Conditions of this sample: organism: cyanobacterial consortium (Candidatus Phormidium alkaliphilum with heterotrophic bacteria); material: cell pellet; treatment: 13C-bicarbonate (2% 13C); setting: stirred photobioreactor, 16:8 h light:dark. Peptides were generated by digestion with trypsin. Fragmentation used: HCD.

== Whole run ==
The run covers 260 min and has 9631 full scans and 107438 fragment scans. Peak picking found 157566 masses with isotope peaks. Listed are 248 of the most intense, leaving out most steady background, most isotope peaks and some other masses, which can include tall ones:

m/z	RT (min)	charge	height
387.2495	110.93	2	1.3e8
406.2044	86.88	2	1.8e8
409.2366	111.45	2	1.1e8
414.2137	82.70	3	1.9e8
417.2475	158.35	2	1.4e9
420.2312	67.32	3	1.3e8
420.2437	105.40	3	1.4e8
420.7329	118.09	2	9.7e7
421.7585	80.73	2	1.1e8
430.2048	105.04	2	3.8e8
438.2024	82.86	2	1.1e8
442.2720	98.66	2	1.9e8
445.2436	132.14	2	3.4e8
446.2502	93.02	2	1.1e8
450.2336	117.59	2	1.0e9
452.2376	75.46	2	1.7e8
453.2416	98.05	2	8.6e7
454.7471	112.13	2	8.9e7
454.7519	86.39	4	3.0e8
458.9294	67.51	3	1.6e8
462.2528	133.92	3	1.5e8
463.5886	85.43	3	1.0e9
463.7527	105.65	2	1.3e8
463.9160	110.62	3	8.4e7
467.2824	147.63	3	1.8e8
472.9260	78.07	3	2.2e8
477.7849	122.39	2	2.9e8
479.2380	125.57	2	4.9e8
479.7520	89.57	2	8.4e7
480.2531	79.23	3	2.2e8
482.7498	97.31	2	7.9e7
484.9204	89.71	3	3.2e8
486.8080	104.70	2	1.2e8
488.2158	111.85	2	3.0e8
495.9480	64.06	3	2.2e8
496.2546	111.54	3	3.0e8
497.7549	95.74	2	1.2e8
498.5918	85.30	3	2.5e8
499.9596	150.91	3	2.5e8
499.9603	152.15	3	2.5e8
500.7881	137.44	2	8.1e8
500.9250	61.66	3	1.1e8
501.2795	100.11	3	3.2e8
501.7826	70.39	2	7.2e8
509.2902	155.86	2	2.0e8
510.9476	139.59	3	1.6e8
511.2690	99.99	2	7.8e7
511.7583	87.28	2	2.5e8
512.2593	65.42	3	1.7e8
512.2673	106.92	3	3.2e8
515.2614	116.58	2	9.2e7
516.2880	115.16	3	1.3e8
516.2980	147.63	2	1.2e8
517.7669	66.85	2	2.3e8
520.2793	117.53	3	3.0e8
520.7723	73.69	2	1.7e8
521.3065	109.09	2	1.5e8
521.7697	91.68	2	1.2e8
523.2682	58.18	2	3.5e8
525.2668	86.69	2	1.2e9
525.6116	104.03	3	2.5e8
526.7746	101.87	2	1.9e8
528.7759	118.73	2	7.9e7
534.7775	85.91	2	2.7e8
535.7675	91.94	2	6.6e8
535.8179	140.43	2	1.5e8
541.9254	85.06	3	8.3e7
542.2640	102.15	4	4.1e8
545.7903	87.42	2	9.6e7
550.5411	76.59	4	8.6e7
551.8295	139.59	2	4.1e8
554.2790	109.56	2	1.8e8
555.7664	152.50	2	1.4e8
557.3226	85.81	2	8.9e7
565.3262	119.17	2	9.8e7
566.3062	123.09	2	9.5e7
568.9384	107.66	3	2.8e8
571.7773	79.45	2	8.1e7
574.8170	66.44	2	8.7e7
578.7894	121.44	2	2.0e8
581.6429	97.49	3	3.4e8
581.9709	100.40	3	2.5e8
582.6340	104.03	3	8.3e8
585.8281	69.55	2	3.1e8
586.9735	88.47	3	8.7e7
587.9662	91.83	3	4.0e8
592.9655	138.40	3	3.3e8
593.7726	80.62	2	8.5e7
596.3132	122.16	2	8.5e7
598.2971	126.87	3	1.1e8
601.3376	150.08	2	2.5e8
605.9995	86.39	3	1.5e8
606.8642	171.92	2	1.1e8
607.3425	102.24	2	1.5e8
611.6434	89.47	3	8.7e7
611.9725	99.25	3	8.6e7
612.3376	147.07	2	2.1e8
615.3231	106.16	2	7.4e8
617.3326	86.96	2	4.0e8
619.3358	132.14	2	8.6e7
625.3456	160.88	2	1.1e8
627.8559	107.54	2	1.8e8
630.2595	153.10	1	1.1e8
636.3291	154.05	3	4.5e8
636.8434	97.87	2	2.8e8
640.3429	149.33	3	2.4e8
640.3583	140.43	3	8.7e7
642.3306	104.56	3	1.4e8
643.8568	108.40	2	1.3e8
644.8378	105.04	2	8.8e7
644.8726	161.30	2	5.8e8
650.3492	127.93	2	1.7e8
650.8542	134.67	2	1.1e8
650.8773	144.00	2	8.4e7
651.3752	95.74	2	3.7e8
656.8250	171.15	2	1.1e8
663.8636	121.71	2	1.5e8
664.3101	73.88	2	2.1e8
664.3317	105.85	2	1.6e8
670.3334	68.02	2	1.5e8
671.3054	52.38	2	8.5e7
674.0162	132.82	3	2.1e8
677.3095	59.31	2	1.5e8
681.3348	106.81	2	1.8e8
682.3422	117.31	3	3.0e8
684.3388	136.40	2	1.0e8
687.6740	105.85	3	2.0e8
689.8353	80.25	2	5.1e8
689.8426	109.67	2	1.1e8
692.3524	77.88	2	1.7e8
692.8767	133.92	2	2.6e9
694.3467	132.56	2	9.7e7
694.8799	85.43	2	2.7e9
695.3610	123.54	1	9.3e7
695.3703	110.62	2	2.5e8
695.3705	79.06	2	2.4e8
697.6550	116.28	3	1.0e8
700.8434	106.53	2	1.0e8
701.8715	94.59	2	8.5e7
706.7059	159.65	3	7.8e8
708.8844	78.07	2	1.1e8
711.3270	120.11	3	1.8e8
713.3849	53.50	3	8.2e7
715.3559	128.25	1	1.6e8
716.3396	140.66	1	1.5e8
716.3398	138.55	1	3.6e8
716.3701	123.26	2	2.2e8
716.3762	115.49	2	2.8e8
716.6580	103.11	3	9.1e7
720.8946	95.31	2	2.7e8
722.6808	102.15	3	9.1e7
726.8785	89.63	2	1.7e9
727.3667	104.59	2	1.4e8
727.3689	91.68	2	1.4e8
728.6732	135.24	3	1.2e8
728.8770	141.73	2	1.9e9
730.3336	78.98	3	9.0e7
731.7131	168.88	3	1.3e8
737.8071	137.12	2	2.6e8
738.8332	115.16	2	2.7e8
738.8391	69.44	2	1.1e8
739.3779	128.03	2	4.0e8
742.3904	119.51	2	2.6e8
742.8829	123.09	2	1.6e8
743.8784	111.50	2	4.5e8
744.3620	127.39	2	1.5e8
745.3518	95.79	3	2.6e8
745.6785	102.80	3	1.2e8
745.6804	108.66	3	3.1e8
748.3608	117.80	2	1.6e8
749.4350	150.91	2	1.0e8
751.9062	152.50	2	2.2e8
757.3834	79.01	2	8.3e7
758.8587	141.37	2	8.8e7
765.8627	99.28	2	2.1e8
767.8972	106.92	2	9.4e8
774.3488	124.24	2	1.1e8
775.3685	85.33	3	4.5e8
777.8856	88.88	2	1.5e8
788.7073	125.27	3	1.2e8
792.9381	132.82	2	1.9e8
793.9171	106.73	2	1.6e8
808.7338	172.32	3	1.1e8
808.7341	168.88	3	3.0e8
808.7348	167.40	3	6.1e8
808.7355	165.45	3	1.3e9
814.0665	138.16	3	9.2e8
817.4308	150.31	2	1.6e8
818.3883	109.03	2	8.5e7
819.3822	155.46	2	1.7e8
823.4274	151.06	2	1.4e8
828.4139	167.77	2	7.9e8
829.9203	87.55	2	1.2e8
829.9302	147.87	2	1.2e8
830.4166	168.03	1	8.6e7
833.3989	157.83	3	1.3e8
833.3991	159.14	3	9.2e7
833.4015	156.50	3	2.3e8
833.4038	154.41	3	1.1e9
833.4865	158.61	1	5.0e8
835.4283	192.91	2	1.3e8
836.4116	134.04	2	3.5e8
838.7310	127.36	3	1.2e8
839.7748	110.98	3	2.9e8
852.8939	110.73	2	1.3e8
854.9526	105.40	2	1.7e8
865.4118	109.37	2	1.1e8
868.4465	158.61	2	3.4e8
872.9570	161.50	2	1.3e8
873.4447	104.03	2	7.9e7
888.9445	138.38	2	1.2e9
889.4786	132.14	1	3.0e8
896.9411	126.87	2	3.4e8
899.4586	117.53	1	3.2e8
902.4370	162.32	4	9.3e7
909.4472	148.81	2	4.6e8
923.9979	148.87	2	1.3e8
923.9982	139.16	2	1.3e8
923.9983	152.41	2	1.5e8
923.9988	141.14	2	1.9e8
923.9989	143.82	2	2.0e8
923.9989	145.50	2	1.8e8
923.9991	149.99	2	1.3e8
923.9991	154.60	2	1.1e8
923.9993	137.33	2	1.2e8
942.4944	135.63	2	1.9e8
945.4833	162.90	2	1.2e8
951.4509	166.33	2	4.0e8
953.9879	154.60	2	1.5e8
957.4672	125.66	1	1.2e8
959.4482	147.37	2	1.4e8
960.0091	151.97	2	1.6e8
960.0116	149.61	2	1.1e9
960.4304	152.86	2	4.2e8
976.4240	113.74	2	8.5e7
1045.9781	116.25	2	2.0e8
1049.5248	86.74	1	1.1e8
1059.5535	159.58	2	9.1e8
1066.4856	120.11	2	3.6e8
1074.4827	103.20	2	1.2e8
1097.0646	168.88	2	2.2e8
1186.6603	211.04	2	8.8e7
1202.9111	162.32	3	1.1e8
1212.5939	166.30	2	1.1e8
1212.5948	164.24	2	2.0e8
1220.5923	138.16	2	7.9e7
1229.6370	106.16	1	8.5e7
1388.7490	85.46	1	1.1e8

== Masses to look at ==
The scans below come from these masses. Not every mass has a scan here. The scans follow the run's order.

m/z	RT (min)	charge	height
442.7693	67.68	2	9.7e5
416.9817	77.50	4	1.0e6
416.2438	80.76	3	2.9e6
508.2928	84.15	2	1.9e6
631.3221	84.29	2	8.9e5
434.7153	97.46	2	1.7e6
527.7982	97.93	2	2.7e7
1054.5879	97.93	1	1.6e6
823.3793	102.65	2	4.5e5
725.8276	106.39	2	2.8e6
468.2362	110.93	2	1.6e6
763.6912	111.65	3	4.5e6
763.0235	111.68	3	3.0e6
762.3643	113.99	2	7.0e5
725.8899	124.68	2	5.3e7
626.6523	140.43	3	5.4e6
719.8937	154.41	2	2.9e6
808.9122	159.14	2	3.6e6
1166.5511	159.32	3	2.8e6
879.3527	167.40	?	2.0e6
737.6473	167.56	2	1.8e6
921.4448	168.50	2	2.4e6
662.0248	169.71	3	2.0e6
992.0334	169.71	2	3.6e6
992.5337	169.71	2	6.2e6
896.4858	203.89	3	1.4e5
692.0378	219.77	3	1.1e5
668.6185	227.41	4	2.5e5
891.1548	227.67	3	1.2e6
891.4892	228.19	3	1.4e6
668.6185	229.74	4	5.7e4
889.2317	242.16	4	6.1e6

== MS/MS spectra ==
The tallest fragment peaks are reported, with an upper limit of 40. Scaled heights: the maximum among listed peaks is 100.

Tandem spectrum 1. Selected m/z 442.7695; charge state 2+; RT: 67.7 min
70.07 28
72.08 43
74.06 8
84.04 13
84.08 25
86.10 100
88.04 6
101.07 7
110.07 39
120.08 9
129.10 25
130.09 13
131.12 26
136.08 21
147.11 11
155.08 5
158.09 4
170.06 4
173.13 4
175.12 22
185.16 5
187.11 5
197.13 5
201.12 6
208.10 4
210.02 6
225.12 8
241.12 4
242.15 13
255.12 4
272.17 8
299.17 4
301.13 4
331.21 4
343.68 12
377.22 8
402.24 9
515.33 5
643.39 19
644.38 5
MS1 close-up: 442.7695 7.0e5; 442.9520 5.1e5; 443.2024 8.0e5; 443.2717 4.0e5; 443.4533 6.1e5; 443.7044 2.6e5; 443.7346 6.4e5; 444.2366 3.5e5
Peak annotations:
m/z 175.12: y1+
m/z 331.21: y3+
m/z 402.24: y4+
m/z 515.33: y5+
m/z 643.39: y7+
m/z 242.15: b2+
m/z 299.17: b3+
m/z 158.09: y1-NH3+
m/z 225.12: b2-NH3+
m/z 72.08: imm V
m/z 84.04: imm Q-NH3
m/z 86.10: imm L/I
m/z 101.07: imm Q
Assignment: LQGAIAGVR (confidence 99%)

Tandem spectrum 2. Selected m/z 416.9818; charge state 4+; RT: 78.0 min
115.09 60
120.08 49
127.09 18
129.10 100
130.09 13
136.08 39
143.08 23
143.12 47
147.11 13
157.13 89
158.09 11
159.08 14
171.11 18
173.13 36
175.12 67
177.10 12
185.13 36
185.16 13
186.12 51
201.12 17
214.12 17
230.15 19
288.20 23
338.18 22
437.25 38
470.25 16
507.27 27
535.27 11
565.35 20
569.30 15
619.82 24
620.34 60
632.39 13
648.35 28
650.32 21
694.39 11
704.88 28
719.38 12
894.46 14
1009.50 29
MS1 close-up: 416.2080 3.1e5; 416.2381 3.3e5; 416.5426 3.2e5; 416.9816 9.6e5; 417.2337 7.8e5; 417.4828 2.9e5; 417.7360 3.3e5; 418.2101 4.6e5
Peak annotations:
m/z 175.12: y1+
m/z 338.18: y2+
m/z 437.25: y3+
m/z 565.35: y4+
m/z 694.39: y5+
m/z 894.46: y7+
m/z 1009.50: y8+
m/z 569.30: y9++
m/z 619.82: y10++
m/z 704.88: y12++
m/z 470.25: y12+++
m/z 143.08: b2+
m/z 158.09: y1-NH3+
m/z 115.09: a2+
m/z 136.08: imm Y
Assignment: AALGLTKDEAEKVYR via the M+1 peak (confidence 99%)

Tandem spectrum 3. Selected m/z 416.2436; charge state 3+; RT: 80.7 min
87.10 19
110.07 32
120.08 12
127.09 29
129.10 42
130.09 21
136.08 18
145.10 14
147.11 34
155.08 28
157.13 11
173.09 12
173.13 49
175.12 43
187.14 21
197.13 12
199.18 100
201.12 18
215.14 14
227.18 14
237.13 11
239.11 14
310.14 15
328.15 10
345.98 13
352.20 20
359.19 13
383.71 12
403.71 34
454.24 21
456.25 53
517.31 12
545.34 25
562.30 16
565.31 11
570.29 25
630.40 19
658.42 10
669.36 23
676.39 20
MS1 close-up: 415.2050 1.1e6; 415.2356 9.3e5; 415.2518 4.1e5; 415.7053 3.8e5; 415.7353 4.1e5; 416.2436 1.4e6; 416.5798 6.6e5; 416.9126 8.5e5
Peak annotations:
m/z 147.11: y1+
m/z 359.19: y3+
m/z 456.25: y4+
m/z 570.29: y5+
m/z 669.36: y6+
m/z 403.71: y7++
m/z 454.24: y8++
m/z 227.18: b2+
m/z 129.10: y1-H2O+
m/z 130.09: y1-NH3+
m/z 199.18: a2+
m/z 187.14: int(LT-CO)
m/z 197.13: int(LT-H2O)
m/z 215.14: int(LT)
m/z 237.13: int(HV)
m/z 239.11: int(TH)
m/z 310.14: int(PPD)
m/z 352.20: int(LTH)
m/z 110.07: imm H
Assignment: LILTHVNPPDK (confidence 99%)

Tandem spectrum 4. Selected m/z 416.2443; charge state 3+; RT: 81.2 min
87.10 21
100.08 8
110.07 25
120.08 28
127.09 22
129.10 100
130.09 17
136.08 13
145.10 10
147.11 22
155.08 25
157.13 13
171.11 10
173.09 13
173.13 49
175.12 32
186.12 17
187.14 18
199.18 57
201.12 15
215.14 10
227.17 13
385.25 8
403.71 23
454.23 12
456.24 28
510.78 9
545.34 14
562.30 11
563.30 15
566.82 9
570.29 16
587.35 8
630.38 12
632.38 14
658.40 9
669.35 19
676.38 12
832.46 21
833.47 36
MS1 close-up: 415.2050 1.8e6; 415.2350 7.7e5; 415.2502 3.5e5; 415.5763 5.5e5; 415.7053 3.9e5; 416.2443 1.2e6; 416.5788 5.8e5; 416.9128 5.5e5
The same precursor as scan 3. Shared peaks include that scan's b2+, y1+, y4+, y5+, y6+, y7++ and y8++.
Peak annotations:
m/z 147.11: y1+
m/z 456.24: y4+
m/z 570.29: y5+
m/z 669.35: y6+
m/z 403.71: y7++
m/z 454.23: y8++
m/z 510.78: y9++
m/z 227.17: b2+
m/z 129.10: y1-H2O+
m/z 130.09: y1-NH3+
m/z 199.18: a2+
m/z 110.07: imm H
Assignment: LILTHVNPPDK (confidence 99%)

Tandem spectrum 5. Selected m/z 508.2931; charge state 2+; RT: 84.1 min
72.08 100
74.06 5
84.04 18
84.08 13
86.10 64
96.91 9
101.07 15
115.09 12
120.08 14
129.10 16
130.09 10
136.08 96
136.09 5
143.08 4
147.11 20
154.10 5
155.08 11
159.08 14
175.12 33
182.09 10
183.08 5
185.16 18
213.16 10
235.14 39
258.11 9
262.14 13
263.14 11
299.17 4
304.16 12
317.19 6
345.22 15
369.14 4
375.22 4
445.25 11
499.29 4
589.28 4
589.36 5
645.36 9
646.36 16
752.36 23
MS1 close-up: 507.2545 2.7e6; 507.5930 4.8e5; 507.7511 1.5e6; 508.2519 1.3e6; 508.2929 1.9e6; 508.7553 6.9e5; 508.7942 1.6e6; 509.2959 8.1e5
Peak annotations:
m/z 147.11: y1+
m/z 262.14: y2+
m/z 375.22: y3+
m/z 299.17: b3+
m/z 129.10: y1-H2O+
m/z 130.09: y1-NH3+
m/z 182.09: b2-H2O+
m/z 183.08: b2-NH3+
m/z 101.07: a1+
m/z 499.29: parent-H2O++
m/z 72.08: imm V
m/z 74.06: imm T
m/z 84.04: imm Q-NH3
m/z 84.08: imm K-NH3
m/z 86.10: imm L/I
Assignment: QAVQTLLDK (confidence 99%)

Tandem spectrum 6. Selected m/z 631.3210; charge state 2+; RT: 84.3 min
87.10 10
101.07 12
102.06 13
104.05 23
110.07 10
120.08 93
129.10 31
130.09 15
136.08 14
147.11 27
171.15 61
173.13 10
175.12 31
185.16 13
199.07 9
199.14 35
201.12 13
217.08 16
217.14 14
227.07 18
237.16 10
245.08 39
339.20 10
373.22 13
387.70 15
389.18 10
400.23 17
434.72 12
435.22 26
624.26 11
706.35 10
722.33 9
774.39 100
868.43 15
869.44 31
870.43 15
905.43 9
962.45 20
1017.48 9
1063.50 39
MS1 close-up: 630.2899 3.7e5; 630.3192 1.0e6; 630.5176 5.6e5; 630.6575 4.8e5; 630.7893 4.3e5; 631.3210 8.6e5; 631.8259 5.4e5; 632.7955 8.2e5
Peak annotations:
m/z 175.12: y1+
m/z 400.23: y3+
m/z 774.39: y6+
m/z 387.70: y6++
m/z 905.43: y7+
m/z 962.45: y8+
m/z 1063.50: y9+
m/z 199.14: b2+
m/z 339.20: b4-H2O+
m/z 171.15: a2+
m/z 173.13: int(VT-CO)
m/z 201.12: int(VT)
m/z 389.18: int(YPQ)
m/z 101.07: imm Q
m/z 104.05: imm M
m/z 136.08: imm Y
Assignment: VVTGMPNYPQR (confidence 99%)

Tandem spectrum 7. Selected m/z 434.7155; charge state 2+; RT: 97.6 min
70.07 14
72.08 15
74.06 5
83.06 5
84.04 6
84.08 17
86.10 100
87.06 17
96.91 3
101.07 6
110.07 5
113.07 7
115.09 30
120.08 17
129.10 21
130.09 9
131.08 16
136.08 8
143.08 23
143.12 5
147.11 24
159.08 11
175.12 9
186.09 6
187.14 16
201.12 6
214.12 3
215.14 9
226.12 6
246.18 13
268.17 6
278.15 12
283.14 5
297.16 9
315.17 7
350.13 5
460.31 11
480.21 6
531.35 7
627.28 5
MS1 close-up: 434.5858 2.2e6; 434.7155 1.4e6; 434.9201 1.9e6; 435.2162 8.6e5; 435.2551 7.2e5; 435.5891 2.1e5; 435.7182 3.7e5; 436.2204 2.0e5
Peak annotations:
m/z 147.11: y1+
m/z 278.15: y2+
m/z 480.21: y4+
m/z 627.28: y5+
m/z 129.10: y1-H2O+
m/z 130.09: y1-NH3+
m/z 101.07: a2+
m/z 350.13: int(FSD)
m/z 84.08: imm K-NH3
m/z 86.10: imm L/I
m/z 120.08: imm F
Assignment: AGLFSDMK (confidence 95%)

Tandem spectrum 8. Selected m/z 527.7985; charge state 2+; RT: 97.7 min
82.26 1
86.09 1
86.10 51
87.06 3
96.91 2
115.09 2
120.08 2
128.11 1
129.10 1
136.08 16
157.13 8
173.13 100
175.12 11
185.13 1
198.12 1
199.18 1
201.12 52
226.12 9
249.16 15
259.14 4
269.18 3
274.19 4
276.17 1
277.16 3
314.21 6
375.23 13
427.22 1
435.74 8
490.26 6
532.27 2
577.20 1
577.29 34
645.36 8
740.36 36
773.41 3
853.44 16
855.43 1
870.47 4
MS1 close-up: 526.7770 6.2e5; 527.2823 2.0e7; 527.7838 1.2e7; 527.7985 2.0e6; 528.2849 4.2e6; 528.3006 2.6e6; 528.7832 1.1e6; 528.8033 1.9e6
Peak annotations:
m/z 175.12: y1+
m/z 274.19: y2+
m/z 532.27: y4+
m/z 645.36: y5+
m/z 773.41: y6+
m/z 870.47: y7+
m/z 435.74: y7++
m/z 185.13: b2+
m/z 853.44: y7-NH3+
m/z 427.22: y7-NH3++
m/z 157.13: a2+
m/z 86.10: imm L/I
Assignment: ALPQIEEVR (confidence 99%)

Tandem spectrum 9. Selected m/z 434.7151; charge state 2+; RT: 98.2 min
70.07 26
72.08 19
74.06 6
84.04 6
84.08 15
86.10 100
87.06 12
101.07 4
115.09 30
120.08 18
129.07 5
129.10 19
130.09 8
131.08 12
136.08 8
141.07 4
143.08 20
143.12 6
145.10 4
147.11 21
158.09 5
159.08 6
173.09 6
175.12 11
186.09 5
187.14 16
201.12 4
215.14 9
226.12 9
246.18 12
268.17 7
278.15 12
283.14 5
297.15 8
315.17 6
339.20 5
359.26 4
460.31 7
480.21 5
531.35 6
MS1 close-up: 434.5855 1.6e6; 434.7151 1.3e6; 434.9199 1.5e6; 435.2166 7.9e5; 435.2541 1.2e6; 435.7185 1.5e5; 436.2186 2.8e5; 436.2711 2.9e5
Same precursor as scan 7. The peaks in common include scan 7's y1+, y2+ and y4+.
Peak annotations:
m/z 147.11: y1+
m/z 278.15: y2+
m/z 480.21: y4+
m/z 129.07: b2+
m/z 129.10: y1-H2O+
m/z 130.09: y1-NH3+
m/z 101.07: a2+
m/z 84.08: imm K-NH3
m/z 86.10: imm L/I
m/z 120.08: imm F
Assignment: AGLFSDMK (confidence 98%)

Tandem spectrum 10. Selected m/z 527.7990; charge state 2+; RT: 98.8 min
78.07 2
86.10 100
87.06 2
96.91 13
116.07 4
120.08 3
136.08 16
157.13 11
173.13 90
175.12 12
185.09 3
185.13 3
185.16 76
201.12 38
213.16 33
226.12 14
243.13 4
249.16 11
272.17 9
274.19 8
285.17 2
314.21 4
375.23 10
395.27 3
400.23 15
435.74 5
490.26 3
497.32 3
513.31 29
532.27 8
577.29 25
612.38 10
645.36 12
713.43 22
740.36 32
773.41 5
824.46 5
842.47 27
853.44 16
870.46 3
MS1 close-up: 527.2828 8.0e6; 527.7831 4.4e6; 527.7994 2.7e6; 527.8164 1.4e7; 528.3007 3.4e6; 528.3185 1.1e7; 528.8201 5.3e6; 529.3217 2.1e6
Same precursor as scan 8. The peaks in common include that scan's b2+, y1+, y2+, y4+, y5+, y6+, y7+ and y7++.
Peak annotations:
m/z 175.12: y1+
m/z 274.19: y2+
m/z 532.27: y4+
m/z 645.36: y5+
m/z 773.41: y6+
m/z 870.46: y7+
m/z 435.74: y7++
m/z 185.13: b2+
m/z 853.44: y7-NH3+
m/z 157.13: a2+
m/z 86.10: imm L/I
Assignment: ALPQIEEVR (confidence 99%)
Probable second peptide in the scan: VLETVIQRP (2+, m/z 527.82): y1+ 116.07, b2+ 213.16, y2+ 272.17, y3+ 400.23, y4+ 513.31, y5+ 612.38, y6+ 713.43, y7+ 842.47

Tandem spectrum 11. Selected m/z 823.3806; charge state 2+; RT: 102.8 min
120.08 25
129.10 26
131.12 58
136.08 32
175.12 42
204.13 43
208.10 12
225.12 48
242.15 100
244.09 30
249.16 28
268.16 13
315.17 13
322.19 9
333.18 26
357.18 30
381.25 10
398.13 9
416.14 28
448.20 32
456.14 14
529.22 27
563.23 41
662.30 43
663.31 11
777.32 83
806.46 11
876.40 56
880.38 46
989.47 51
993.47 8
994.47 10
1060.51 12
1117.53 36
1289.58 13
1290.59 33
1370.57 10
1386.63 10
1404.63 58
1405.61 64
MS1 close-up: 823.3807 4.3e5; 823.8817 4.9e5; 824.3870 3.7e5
Peak annotations:
m/z 204.13: y2+
m/z 333.18: y3+
m/z 448.20: y4+
m/z 563.23: y5+
m/z 662.30: y6+
m/z 777.32: y7+
m/z 876.40: y8+
m/z 989.47: y9+
m/z 1060.51: y10+
m/z 1117.53: y11+
m/z 1289.58: y13+
m/z 1404.63: y14+
m/z 242.15: b2+
m/z 357.18: b3+
m/z 529.22: b5+
m/z 129.10: y1-H2O+
m/z 315.17: y3-H2O+
m/z 225.12: b2-NH3+
m/z 244.09: int(QD)
m/z 416.14: int(QDGD)
Assignment: IQDGDGALVDVDDEGK (confidence 99%)

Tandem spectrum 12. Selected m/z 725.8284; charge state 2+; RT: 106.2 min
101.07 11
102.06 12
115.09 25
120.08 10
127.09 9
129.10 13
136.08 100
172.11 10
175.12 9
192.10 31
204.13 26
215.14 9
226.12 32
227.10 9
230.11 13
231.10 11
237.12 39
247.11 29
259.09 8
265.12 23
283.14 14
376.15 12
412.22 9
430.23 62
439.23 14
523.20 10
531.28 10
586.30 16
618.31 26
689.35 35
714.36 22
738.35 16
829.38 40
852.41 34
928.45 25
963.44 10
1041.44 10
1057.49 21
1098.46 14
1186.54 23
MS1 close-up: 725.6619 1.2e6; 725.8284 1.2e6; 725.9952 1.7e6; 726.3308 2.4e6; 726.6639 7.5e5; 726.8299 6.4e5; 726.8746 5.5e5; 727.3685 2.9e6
Peak annotations:
m/z 439.23: y3+
m/z 586.30: y4+
m/z 714.36: y5+
m/z 829.38: y6+
m/z 928.45: y7+
m/z 1057.49: y8+
m/z 1186.54: y9+
m/z 265.12: b2+
m/z 523.20: b4+
m/z 247.11: b2-H2O+
m/z 376.15: b3-H2O+
m/z 237.12: a2+
m/z 231.10: int(TE)
m/z 259.09: int(EE)
m/z 101.07: imm Q
m/z 102.06: imm E
m/z 120.08: imm F
m/z 136.08: imm Y
Assignment: YTEEVDQFRTY (confidence 99%)

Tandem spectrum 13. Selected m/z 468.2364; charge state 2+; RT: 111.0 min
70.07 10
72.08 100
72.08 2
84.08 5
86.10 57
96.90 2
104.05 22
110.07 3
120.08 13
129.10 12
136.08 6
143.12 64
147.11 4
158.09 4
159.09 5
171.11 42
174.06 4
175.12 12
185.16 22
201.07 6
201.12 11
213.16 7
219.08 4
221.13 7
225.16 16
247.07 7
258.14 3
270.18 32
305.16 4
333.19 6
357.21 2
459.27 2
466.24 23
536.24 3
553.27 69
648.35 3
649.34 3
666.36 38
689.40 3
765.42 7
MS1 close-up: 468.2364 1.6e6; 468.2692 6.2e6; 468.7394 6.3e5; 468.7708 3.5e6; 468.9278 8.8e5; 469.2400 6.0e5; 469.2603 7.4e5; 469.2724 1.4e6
Peak annotations:
m/z 147.11: y1+
m/z 333.19: y2+
m/z 689.40: y6+
m/z 247.07: b2+
m/z 129.10: y1-H2O+
m/z 219.08: a2+
m/z 84.08: imm K-NH3
m/z 86.10: imm L/I
m/z 104.05: imm M
m/z 159.09: imm W
Assignment: MDAATLWK (confidence 90%)

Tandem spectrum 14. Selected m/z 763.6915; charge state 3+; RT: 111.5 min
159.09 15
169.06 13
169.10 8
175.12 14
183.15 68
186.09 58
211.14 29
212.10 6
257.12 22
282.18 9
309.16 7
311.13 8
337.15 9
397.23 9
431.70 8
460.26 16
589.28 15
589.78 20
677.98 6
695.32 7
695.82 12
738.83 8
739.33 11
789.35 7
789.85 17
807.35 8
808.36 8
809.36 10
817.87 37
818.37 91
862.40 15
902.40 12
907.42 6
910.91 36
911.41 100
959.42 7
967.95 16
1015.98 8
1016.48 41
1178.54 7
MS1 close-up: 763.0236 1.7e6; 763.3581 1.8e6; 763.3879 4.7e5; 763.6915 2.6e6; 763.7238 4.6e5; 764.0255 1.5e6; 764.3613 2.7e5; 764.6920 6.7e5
Peak annotations:
m/z 175.12: y1+
m/z 460.26: y3+
m/z 862.40: y7+
m/z 431.70: y7++
m/z 589.28: y10++
m/z 695.32: y12++
m/z 738.83: y13++
m/z 789.35: y14++
m/z 817.87: y15++
m/z 910.91: y16++
m/z 1015.98: y18++
m/z 186.09: b2+
m/z 257.12: b3+
m/z 959.42: y8-H2O+
m/z 809.36: y15-NH3++
m/z 902.40: y16-NH3++
m/z 169.06: b2-NH3+
m/z 337.15: b4-NH3+
m/z 282.18: int(API)
m/z 397.23: int(PIW)
m/z 159.09: imm W
m/z 589.78: y10++ 13C
m/z 695.82: y12++ 13C
m/z 739.33: y13++ 13C
m/z 789.85: y14++ 13C
m/z 818.37: y15++ 13C
m/z 911.41: y16++ 13C
m/z 1016.48: y18++ 13C
Assignment: ANAPIWGTSPDSIDASEDRER via the M+2 peak (confidence 99%)

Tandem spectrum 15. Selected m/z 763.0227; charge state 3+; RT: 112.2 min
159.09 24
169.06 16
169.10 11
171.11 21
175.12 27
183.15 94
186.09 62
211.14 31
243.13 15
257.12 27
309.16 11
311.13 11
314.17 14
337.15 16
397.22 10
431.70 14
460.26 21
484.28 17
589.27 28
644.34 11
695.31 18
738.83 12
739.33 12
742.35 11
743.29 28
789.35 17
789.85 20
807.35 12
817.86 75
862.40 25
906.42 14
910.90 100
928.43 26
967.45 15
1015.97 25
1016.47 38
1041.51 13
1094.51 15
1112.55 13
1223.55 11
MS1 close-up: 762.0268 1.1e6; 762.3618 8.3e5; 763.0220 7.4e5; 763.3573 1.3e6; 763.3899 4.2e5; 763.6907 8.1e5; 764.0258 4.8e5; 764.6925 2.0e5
Peak annotations:
m/z 175.12: y1+
m/z 460.26: y3+
m/z 862.40: y7+
m/z 431.70: y7++
m/z 589.27: y10++
m/z 695.31: y12++
m/z 738.83: y13++
m/z 789.35: y14++
m/z 817.86: y15++
m/z 910.90: y16++
m/z 967.45: y17++
m/z 1015.97: y18++
m/z 186.09: b2+
m/z 257.12: b3+
m/z 169.06: b2-NH3+
m/z 337.15: b4-NH3+
m/z 169.10: int(AP)
m/z 183.15: int(PI-CO)
m/z 211.14: int(PI)
m/z 397.22: int(PIW)
m/z 159.09: imm W
m/z 739.33: y13++ 13C
m/z 789.85: y14++ 13C
m/z 1016.47: y18++ 13C
Assignment: ANAPIWGTSPDSIDASEDRER (confidence 99%)

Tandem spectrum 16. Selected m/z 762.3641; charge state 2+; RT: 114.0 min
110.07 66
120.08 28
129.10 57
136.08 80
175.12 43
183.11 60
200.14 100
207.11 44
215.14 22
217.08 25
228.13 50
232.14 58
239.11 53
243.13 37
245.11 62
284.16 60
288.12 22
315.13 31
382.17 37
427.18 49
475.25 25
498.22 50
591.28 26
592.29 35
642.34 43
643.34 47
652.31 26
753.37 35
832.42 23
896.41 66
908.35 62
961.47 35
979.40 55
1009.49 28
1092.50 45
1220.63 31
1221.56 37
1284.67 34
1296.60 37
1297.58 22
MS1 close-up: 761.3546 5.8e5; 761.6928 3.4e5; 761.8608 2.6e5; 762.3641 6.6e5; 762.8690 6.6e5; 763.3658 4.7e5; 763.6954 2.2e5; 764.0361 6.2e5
Peak annotations:
m/z 245.11: y2+
m/z 382.17: y3+
m/z 896.41: y8+
m/z 1009.49: y9+
m/z 1296.60: y12+
m/z 228.13: b2+
m/z 427.18: b4-NH3+
m/z 498.22: b5-NH3+
m/z 200.14: a2+
m/z 753.37: parent-H2O++
m/z 288.12: int(TDA)
m/z 110.07: imm H
Assignment: QVTDAIDQSLAHPE (confidence 75%)

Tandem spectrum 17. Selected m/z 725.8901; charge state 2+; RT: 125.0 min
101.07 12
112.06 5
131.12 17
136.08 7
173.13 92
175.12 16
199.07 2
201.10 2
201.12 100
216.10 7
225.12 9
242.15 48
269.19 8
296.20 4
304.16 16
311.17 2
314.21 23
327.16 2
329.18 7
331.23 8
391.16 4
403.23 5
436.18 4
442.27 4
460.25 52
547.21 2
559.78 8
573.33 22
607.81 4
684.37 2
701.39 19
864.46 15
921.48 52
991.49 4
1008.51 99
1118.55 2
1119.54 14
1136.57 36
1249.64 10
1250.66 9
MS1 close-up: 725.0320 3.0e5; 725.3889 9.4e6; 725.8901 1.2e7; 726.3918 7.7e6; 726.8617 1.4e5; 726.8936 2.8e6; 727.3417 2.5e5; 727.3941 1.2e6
Peak annotations: nothing assigned
Assignment: unknown

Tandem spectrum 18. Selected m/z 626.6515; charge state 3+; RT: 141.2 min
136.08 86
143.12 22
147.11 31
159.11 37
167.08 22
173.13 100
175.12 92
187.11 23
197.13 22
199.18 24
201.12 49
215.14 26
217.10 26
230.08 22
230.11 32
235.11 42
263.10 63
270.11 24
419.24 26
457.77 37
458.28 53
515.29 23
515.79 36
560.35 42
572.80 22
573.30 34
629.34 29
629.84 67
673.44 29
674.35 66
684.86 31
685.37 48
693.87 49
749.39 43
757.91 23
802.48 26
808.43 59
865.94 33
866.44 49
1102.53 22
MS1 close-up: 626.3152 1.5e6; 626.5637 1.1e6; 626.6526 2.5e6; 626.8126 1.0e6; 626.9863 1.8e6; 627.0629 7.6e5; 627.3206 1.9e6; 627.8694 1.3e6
Peak annotations:
m/z 147.11: y1+
m/z 560.35: y5+
m/z 673.44: y6+
m/z 802.48: y7+
m/z 674.35: y12++
Assignment: QMGLTPGDEFEISLGRK (confidence 90%)

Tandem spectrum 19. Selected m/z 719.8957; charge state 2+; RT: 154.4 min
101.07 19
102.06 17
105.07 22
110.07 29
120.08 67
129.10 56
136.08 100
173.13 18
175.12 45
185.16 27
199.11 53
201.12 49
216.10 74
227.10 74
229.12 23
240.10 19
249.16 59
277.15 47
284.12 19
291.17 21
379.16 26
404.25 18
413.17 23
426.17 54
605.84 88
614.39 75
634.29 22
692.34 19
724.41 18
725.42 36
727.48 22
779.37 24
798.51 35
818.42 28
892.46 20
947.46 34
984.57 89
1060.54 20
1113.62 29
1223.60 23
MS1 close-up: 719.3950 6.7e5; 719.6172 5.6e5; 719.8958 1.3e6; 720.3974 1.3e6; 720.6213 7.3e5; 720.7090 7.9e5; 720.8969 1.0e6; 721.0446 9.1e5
Peak annotations: nothing assigned
Assignment: unknown

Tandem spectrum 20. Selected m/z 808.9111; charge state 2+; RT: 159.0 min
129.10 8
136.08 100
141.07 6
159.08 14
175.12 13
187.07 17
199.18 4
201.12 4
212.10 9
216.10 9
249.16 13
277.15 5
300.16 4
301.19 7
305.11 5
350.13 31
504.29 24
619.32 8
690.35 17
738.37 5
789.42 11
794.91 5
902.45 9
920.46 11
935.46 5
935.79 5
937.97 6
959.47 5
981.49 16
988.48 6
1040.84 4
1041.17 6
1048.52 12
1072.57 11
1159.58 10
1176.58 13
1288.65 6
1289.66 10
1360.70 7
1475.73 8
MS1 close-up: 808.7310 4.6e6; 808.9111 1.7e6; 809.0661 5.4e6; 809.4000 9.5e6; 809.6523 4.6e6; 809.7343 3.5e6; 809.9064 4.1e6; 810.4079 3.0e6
Peak annotations:
m/z 1072.57: y9+
m/z 1159.58: y10+
m/z 1288.65: y11+
m/z 129.10: y1-H2O+
m/z 212.10: b3-H2O+
Assignment: ATGVESPDEVMQILK (confidence 60%)

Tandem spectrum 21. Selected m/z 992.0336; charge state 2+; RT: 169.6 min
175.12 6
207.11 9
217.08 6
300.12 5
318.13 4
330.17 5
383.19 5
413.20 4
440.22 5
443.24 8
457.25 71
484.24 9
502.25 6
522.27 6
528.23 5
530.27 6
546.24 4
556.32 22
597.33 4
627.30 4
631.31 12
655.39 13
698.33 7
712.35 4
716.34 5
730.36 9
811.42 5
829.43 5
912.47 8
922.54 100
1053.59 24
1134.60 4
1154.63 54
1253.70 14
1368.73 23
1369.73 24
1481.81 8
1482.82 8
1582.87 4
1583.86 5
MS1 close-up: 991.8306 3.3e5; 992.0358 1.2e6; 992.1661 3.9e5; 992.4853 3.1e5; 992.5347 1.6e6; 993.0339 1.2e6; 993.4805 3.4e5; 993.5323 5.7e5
Peak annotations:
m/z 175.12: y1+
m/z 457.25: y4+
m/z 556.32: y5+
m/z 655.39: y6+
m/z 922.54: y9+
m/z 1053.59: y10+
m/z 1154.63: y11+
m/z 1253.70: y12+
m/z 1368.73: y13+
m/z 1481.81: y14+
m/z 1582.87: y15+
m/z 502.25: b5+
m/z 730.36: b7+
m/z 829.43: b8+
m/z 440.22: y4-NH3+
m/z 383.19: b4-H2O+
m/z 484.24: b5-H2O+
m/z 712.35: b7-H2O+
m/z 811.42: b8-H2O+
m/z 912.47: b9-H2O+
m/z 217.08: int(SE)
m/z 300.12: int(SET-H2O)
m/z 318.13: int(SET)
m/z 330.17: int(TLD)
m/z 1369.73: y13+ 13C
m/z 1482.82: y14+ 13C
Assignment: LASETLDVTMPAVVVPQGR (confidence 99%)

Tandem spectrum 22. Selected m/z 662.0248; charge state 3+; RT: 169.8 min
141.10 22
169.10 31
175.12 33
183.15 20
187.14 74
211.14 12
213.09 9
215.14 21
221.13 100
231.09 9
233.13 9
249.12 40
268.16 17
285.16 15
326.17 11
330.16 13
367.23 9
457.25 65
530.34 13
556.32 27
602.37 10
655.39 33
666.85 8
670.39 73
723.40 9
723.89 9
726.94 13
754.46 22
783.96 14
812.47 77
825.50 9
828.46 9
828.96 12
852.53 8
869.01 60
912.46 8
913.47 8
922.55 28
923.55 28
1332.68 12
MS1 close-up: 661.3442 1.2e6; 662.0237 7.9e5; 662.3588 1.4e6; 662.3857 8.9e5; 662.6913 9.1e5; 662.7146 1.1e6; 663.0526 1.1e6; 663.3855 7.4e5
Peak annotations:
m/z 175.12: y1+
m/z 457.25: y4+
m/z 556.32: y5+
m/z 655.39: y6+
m/z 754.46: y7+
m/z 825.50: y8+
m/z 922.55: y9+
m/z 268.16: int(PAV)
m/z 330.16: int(TLD)
m/z 367.23: int(PAVV)
m/z 923.55: y9+ 13C
Assignment: LASETLDVTMPAVVVPQGR via the M+1 peak (confidence 90%)

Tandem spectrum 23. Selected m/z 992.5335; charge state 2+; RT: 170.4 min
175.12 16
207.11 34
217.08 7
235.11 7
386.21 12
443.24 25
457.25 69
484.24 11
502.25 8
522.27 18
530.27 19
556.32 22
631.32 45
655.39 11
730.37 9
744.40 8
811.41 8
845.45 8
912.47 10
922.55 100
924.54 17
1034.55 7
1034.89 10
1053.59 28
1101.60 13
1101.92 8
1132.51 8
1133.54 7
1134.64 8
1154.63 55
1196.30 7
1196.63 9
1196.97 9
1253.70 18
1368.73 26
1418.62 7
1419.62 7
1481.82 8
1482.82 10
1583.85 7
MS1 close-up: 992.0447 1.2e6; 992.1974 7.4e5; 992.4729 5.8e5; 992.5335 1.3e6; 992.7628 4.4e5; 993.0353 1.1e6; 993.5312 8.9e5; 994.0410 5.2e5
Peak annotations:
m/z 175.12: y1+
m/z 457.25: y4+
m/z 556.32: y5+
m/z 655.39: y6+
m/z 922.55: y9+
m/z 1053.59: y10+
m/z 1154.63: y11+
m/z 1253.70: y12+
m/z 1368.73: y13+
m/z 1481.82: y14+
m/z 502.25: b5+
m/z 730.37: b7+
m/z 484.24: b5-H2O+
m/z 811.41: b8-H2O+
m/z 912.47: b9-H2O+
m/z 217.08: int(SE)
m/z 1482.82: y14+ 13C
Assignment: LASETLDVTMPAVVVPQGR via the M+1 peak (confidence 99%)

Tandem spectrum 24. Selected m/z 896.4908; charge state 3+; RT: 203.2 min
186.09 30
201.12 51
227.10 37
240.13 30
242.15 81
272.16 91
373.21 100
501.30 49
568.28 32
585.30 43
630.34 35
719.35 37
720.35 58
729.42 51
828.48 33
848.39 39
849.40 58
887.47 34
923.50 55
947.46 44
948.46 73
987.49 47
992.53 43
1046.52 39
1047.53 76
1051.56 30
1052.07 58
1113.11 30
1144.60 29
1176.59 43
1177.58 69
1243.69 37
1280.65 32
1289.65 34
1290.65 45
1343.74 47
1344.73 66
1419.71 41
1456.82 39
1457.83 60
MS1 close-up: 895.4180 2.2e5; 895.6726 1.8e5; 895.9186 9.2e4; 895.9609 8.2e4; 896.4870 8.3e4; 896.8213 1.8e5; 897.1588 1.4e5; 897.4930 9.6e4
Peak annotations:
m/z 373.21: y3+
m/z 501.30: y4+
m/z 630.34: y5+
m/z 729.42: y6+
m/z 828.48: y7+
m/z 1343.74: y12+
m/z 1456.82: y13+
m/z 887.47: y16++
m/z 1051.56: y20++
m/z 272.16: b3+
m/z 585.30: b6+
m/z 242.15: y4-H2O++
m/z 568.28: b6-NH3+
m/z 1344.73: y12+ 13C
m/z 1457.83: y13+ 13C
Assignment: SAIQNAGSIAGM[+15.9949]ILTTEALVVEKPEK via the M+1 peak (confidence 80%); else SAIQN[+0.9840]AGSIAGM[+15.9949]ILTTEALVVEKPEK (confidence 5%)

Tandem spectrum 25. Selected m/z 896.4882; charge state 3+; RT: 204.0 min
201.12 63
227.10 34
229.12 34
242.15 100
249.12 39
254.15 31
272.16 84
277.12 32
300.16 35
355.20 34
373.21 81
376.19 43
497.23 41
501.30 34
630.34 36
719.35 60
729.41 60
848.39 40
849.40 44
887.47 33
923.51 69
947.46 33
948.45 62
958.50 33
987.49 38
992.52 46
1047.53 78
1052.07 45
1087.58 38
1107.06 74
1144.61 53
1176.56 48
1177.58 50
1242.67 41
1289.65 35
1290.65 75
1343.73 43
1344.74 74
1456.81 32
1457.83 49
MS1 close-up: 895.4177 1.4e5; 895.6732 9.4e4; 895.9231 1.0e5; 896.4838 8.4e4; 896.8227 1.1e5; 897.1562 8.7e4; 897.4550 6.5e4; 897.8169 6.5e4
Peak annotations:
m/z 373.21: y3+
m/z 501.30: y4+
m/z 630.34: y5+
m/z 729.41: y6+
m/z 1242.67: y11+
m/z 1343.73: y12+
m/z 1456.81: y13+
m/z 887.47: y16++
m/z 272.16: b3+
m/z 355.20: y3-H2O+
m/z 242.15: y4-H2O++
m/z 254.15: b3-H2O+
m/z 497.23: b5-NH3+
m/z 1344.74: y12+ 13C
m/z 1457.83: y13+ 13C
Assignment: SAIQNAGSIAGM[+15.9949]ILTTEALVVEKPEK via the M+1 peak (confidence 80%); else SAIQN[+0.9840]AGSIAGM[+15.9949]ILTTEALVVEKPEK (confidence 5%)

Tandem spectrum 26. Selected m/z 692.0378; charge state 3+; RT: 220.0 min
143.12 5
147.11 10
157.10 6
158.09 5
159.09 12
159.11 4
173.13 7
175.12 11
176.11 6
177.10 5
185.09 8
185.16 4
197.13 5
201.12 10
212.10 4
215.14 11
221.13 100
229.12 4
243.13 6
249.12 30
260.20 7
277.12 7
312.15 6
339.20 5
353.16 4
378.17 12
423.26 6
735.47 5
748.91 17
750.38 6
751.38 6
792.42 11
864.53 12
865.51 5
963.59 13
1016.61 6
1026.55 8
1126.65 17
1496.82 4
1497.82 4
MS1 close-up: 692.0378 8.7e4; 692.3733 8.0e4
Peak annotations:
m/z 147.11: y1+
m/z 260.20: y2+
m/z 423.26: y3+
m/z 735.47: y6+
m/z 963.59: y8+
m/z 1126.65: y9+
m/z 1496.82: y12+
m/z 748.91: y12++
m/z 792.42: y13++
m/z 249.12: b2+
m/z 378.17: b3+
m/z 221.13: a2+
m/z 157.10: int(SP-CO)
m/z 173.13: int(LS-CO)
m/z 185.09: int(SP)
m/z 201.12: int(LS)
m/z 215.14: int(EL-CO)
m/z 229.12: int(VE)
m/z 243.13: int(EL)
m/z 277.12: int(FE)
m/z 159.09: imm W
m/z 1497.82: y12+ 13C
Assignment: TFELSPSWYVEALKYIK (confidence 99%)

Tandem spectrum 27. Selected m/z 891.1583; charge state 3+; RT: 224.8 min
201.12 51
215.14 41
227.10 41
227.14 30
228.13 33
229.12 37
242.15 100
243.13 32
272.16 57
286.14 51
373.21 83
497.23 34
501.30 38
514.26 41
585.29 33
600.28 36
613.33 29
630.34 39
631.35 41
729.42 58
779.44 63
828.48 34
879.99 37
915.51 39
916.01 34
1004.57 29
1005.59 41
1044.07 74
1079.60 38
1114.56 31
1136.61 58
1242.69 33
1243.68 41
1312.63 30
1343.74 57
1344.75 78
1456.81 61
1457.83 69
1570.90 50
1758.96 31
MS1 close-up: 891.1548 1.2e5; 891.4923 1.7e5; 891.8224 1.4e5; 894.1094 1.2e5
Peak annotations:
m/z 373.21: y3+
m/z 501.30: y4+
m/z 630.34: y5+
m/z 729.42: y6+
m/z 828.48: y7+
m/z 1242.69: y11+
m/z 1343.74: y12+
m/z 1456.81: y13+
m/z 272.16: b3+
m/z 514.26: b5+
m/z 585.29: b6+
m/z 242.15: y4-H2O++
m/z 613.33: y5-NH3+
m/z 497.23: b5-NH3+
m/z 631.35: y5+ 13C
m/z 1243.68: y11+ 13C
m/z 1344.75: y12+ 13C
m/z 1457.83: y13+ 13C
Assignment: SAIQNAGSIAGMILTTEALVVEKPEK via the M+1 peak (confidence 90%)

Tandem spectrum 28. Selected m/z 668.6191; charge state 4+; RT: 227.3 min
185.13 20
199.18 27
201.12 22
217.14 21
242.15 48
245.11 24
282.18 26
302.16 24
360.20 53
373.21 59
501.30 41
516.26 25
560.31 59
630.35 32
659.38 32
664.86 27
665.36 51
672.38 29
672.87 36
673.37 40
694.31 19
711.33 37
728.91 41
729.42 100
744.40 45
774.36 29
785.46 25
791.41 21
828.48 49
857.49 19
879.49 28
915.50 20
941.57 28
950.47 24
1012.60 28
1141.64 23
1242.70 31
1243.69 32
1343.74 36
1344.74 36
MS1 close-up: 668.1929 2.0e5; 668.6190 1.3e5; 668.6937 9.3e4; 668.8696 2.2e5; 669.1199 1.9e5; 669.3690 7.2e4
Peak annotations:
m/z 373.21: y3+
m/z 501.30: y4+
m/z 630.35: y5+
m/z 729.42: y6+
m/z 828.48: y7+
m/z 941.57: y8+
m/z 1012.60: y9+
m/z 1141.64: y10+
m/z 1242.70: y11+
m/z 1343.74: y12+
m/z 672.38: y12++
m/z 728.91: y13++
m/z 785.46: y14++
m/z 879.49: y16++
m/z 242.15: y4-H2O++
m/z 711.33: b8-H2O+
m/z 185.13: int(AI)
m/z 201.12: int(SI)
m/z 672.87: y12++ 13C
m/z 673.37: y12++ 13C2
m/z 1243.69: y11+ 13C
m/z 1344.74: y12+ 13C
Assignment: SAIQNAGSIAGMILTTEALVVEKPEK via the M+1 peak (confidence 98%)

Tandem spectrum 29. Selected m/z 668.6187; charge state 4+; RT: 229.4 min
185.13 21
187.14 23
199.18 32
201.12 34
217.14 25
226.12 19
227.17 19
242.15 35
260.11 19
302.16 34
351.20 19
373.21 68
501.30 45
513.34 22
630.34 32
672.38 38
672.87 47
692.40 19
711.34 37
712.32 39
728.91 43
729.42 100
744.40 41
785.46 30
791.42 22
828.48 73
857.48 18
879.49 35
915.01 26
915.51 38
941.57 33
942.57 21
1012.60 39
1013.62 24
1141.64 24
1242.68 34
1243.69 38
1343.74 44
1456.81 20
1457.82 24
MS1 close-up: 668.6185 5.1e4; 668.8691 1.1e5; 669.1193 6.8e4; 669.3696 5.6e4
Peak annotations:
m/z 373.21: y3+
m/z 501.30: y4+
m/z 630.34: y5+
m/z 729.42: y6+
m/z 828.48: y7+
m/z 941.57: y8+
m/z 1012.60: y9+
m/z 1141.64: y10+
m/z 1242.68: y11+
m/z 1343.74: y12+
m/z 672.38: y12++
m/z 1456.81: y13+
m/z 728.91: y13++
m/z 785.46: y14++
m/z 879.49: y16++
m/z 915.01: y17++
m/z 242.15: y4-H2O++
m/z 711.34: b8-H2O+
m/z 712.32: b8-NH3+
m/z 185.13: int(AI)
m/z 199.18: int(IL-CO)
m/z 201.12: int(SI)
m/z 227.17: int(IL)
m/z 260.11: int(AGM)
m/z 915.51: y17++ 13C
m/z 1243.69: y11+ 13C
m/z 1457.82: y13+ 13C
Assignment: SAIQNAGSIAGMILTTEALVVEKPEK via the M+1 peak (confidence 98%)

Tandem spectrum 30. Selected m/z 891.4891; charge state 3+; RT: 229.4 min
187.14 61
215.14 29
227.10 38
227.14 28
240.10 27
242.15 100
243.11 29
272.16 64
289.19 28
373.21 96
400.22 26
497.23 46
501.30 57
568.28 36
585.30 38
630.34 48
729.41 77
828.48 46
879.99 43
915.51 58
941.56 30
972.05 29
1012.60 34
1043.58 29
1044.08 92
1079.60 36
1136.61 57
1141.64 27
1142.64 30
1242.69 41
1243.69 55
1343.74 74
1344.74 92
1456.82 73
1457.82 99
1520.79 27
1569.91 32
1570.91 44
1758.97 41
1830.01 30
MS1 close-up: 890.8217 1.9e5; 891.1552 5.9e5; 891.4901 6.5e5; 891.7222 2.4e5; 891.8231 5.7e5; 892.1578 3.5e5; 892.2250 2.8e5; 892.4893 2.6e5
Peak annotations:
m/z 373.21: y3+
m/z 501.30: y4+
m/z 630.34: y5+
m/z 729.41: y6+
m/z 828.48: y7+
m/z 941.56: y8+
m/z 1012.60: y9+
m/z 1141.64: y10+
m/z 1242.69: y11+
m/z 1343.74: y12+
m/z 1456.82: y13+
m/z 1569.91: y14+
m/z 1043.58: y20++
m/z 272.16: b3+
m/z 400.22: b4+
m/z 585.30: b6+
m/z 242.15: y4-H2O++
m/z 497.23: b5-NH3+
m/z 187.14: int(LT-CO)
m/z 215.14: int(LT)
m/z 227.10: int(PE)
m/z 243.11: int(QN)
m/z 1044.08: y20++ 13C
m/z 1142.64: y10+ 13C
m/z 1243.69: y11+ 13C
m/z 1344.74: y12+ 13C
m/z 1457.82: y13+ 13C
m/z 1570.91: y14+ 13C
Assignment: SAIQNAGSIAGMILTTEALVVEKPEK via the M+2 peak (confidence 98%)

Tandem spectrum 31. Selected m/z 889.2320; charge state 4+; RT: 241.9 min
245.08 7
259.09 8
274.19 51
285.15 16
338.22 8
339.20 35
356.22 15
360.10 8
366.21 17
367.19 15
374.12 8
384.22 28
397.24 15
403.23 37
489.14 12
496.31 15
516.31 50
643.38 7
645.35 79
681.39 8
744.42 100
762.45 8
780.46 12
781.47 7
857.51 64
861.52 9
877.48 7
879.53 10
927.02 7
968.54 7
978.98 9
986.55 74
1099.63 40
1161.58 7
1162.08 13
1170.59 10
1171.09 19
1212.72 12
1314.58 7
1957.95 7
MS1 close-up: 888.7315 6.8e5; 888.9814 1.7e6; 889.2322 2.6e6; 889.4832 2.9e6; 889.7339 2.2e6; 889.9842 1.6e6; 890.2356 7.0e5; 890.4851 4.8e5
Peak annotations: nothing assigned
Assignment: not identified

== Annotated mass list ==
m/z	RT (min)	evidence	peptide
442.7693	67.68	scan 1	LQGAIAGVR
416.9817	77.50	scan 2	AALGLTKDEAEKVYR via the M+1 peak
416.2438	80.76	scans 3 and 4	LILTHVNPPDK
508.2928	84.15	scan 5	QAVQTLLDK
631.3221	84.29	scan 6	VVTGMPNYPQR
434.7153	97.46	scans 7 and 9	AGLFSDMK
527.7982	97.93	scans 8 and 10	ALPQIEEVR
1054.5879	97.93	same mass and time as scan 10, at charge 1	ALPQIEEVR
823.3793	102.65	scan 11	IQDGDGALVDVDDEGK
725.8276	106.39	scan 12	YTEEVDQFRTY
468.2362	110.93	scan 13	MDAATLWK
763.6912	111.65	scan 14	ANAPIWGTSPDSIDASEDRER via the M+2 peak
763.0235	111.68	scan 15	ANAPIWGTSPDSIDASEDRER
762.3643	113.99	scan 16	QVTDAIDQSLAHPE (uncertain)
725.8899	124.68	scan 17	unassigned
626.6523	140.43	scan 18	QMGLTPGDEFEISLGRK
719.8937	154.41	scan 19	unassigned
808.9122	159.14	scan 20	ATGVESPDEVMQILK (uncertain)
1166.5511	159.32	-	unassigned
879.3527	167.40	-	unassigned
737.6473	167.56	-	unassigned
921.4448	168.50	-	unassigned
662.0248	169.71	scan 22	LASETLDVTMPAVVVPQGR via the M+1 peak
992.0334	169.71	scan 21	LASETLDVTMPAVVVPQGR
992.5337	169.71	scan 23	LASETLDVTMPAVVVPQGR via the M+1 peak
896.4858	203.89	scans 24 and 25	SAIQNAGSIAGM[+15.9949]ILTTEALVVEKPEK via the M+1 peak (uncertain)
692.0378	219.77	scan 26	TFELSPSWYVEALKYIK
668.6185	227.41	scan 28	SAIQNAGSIAGMILTTEALVVEKPEK via the M+1 peak
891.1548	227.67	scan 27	SAIQNAGSIAGMILTTEALVVEKPEK via the M+1 peak
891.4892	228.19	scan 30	SAIQNAGSIAGMILTTEALVVEKPEK via the M+2 peak
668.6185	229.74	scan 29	SAIQNAGSIAGMILTTEALVVEKPEK via the M+1 peak
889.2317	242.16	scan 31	unassigned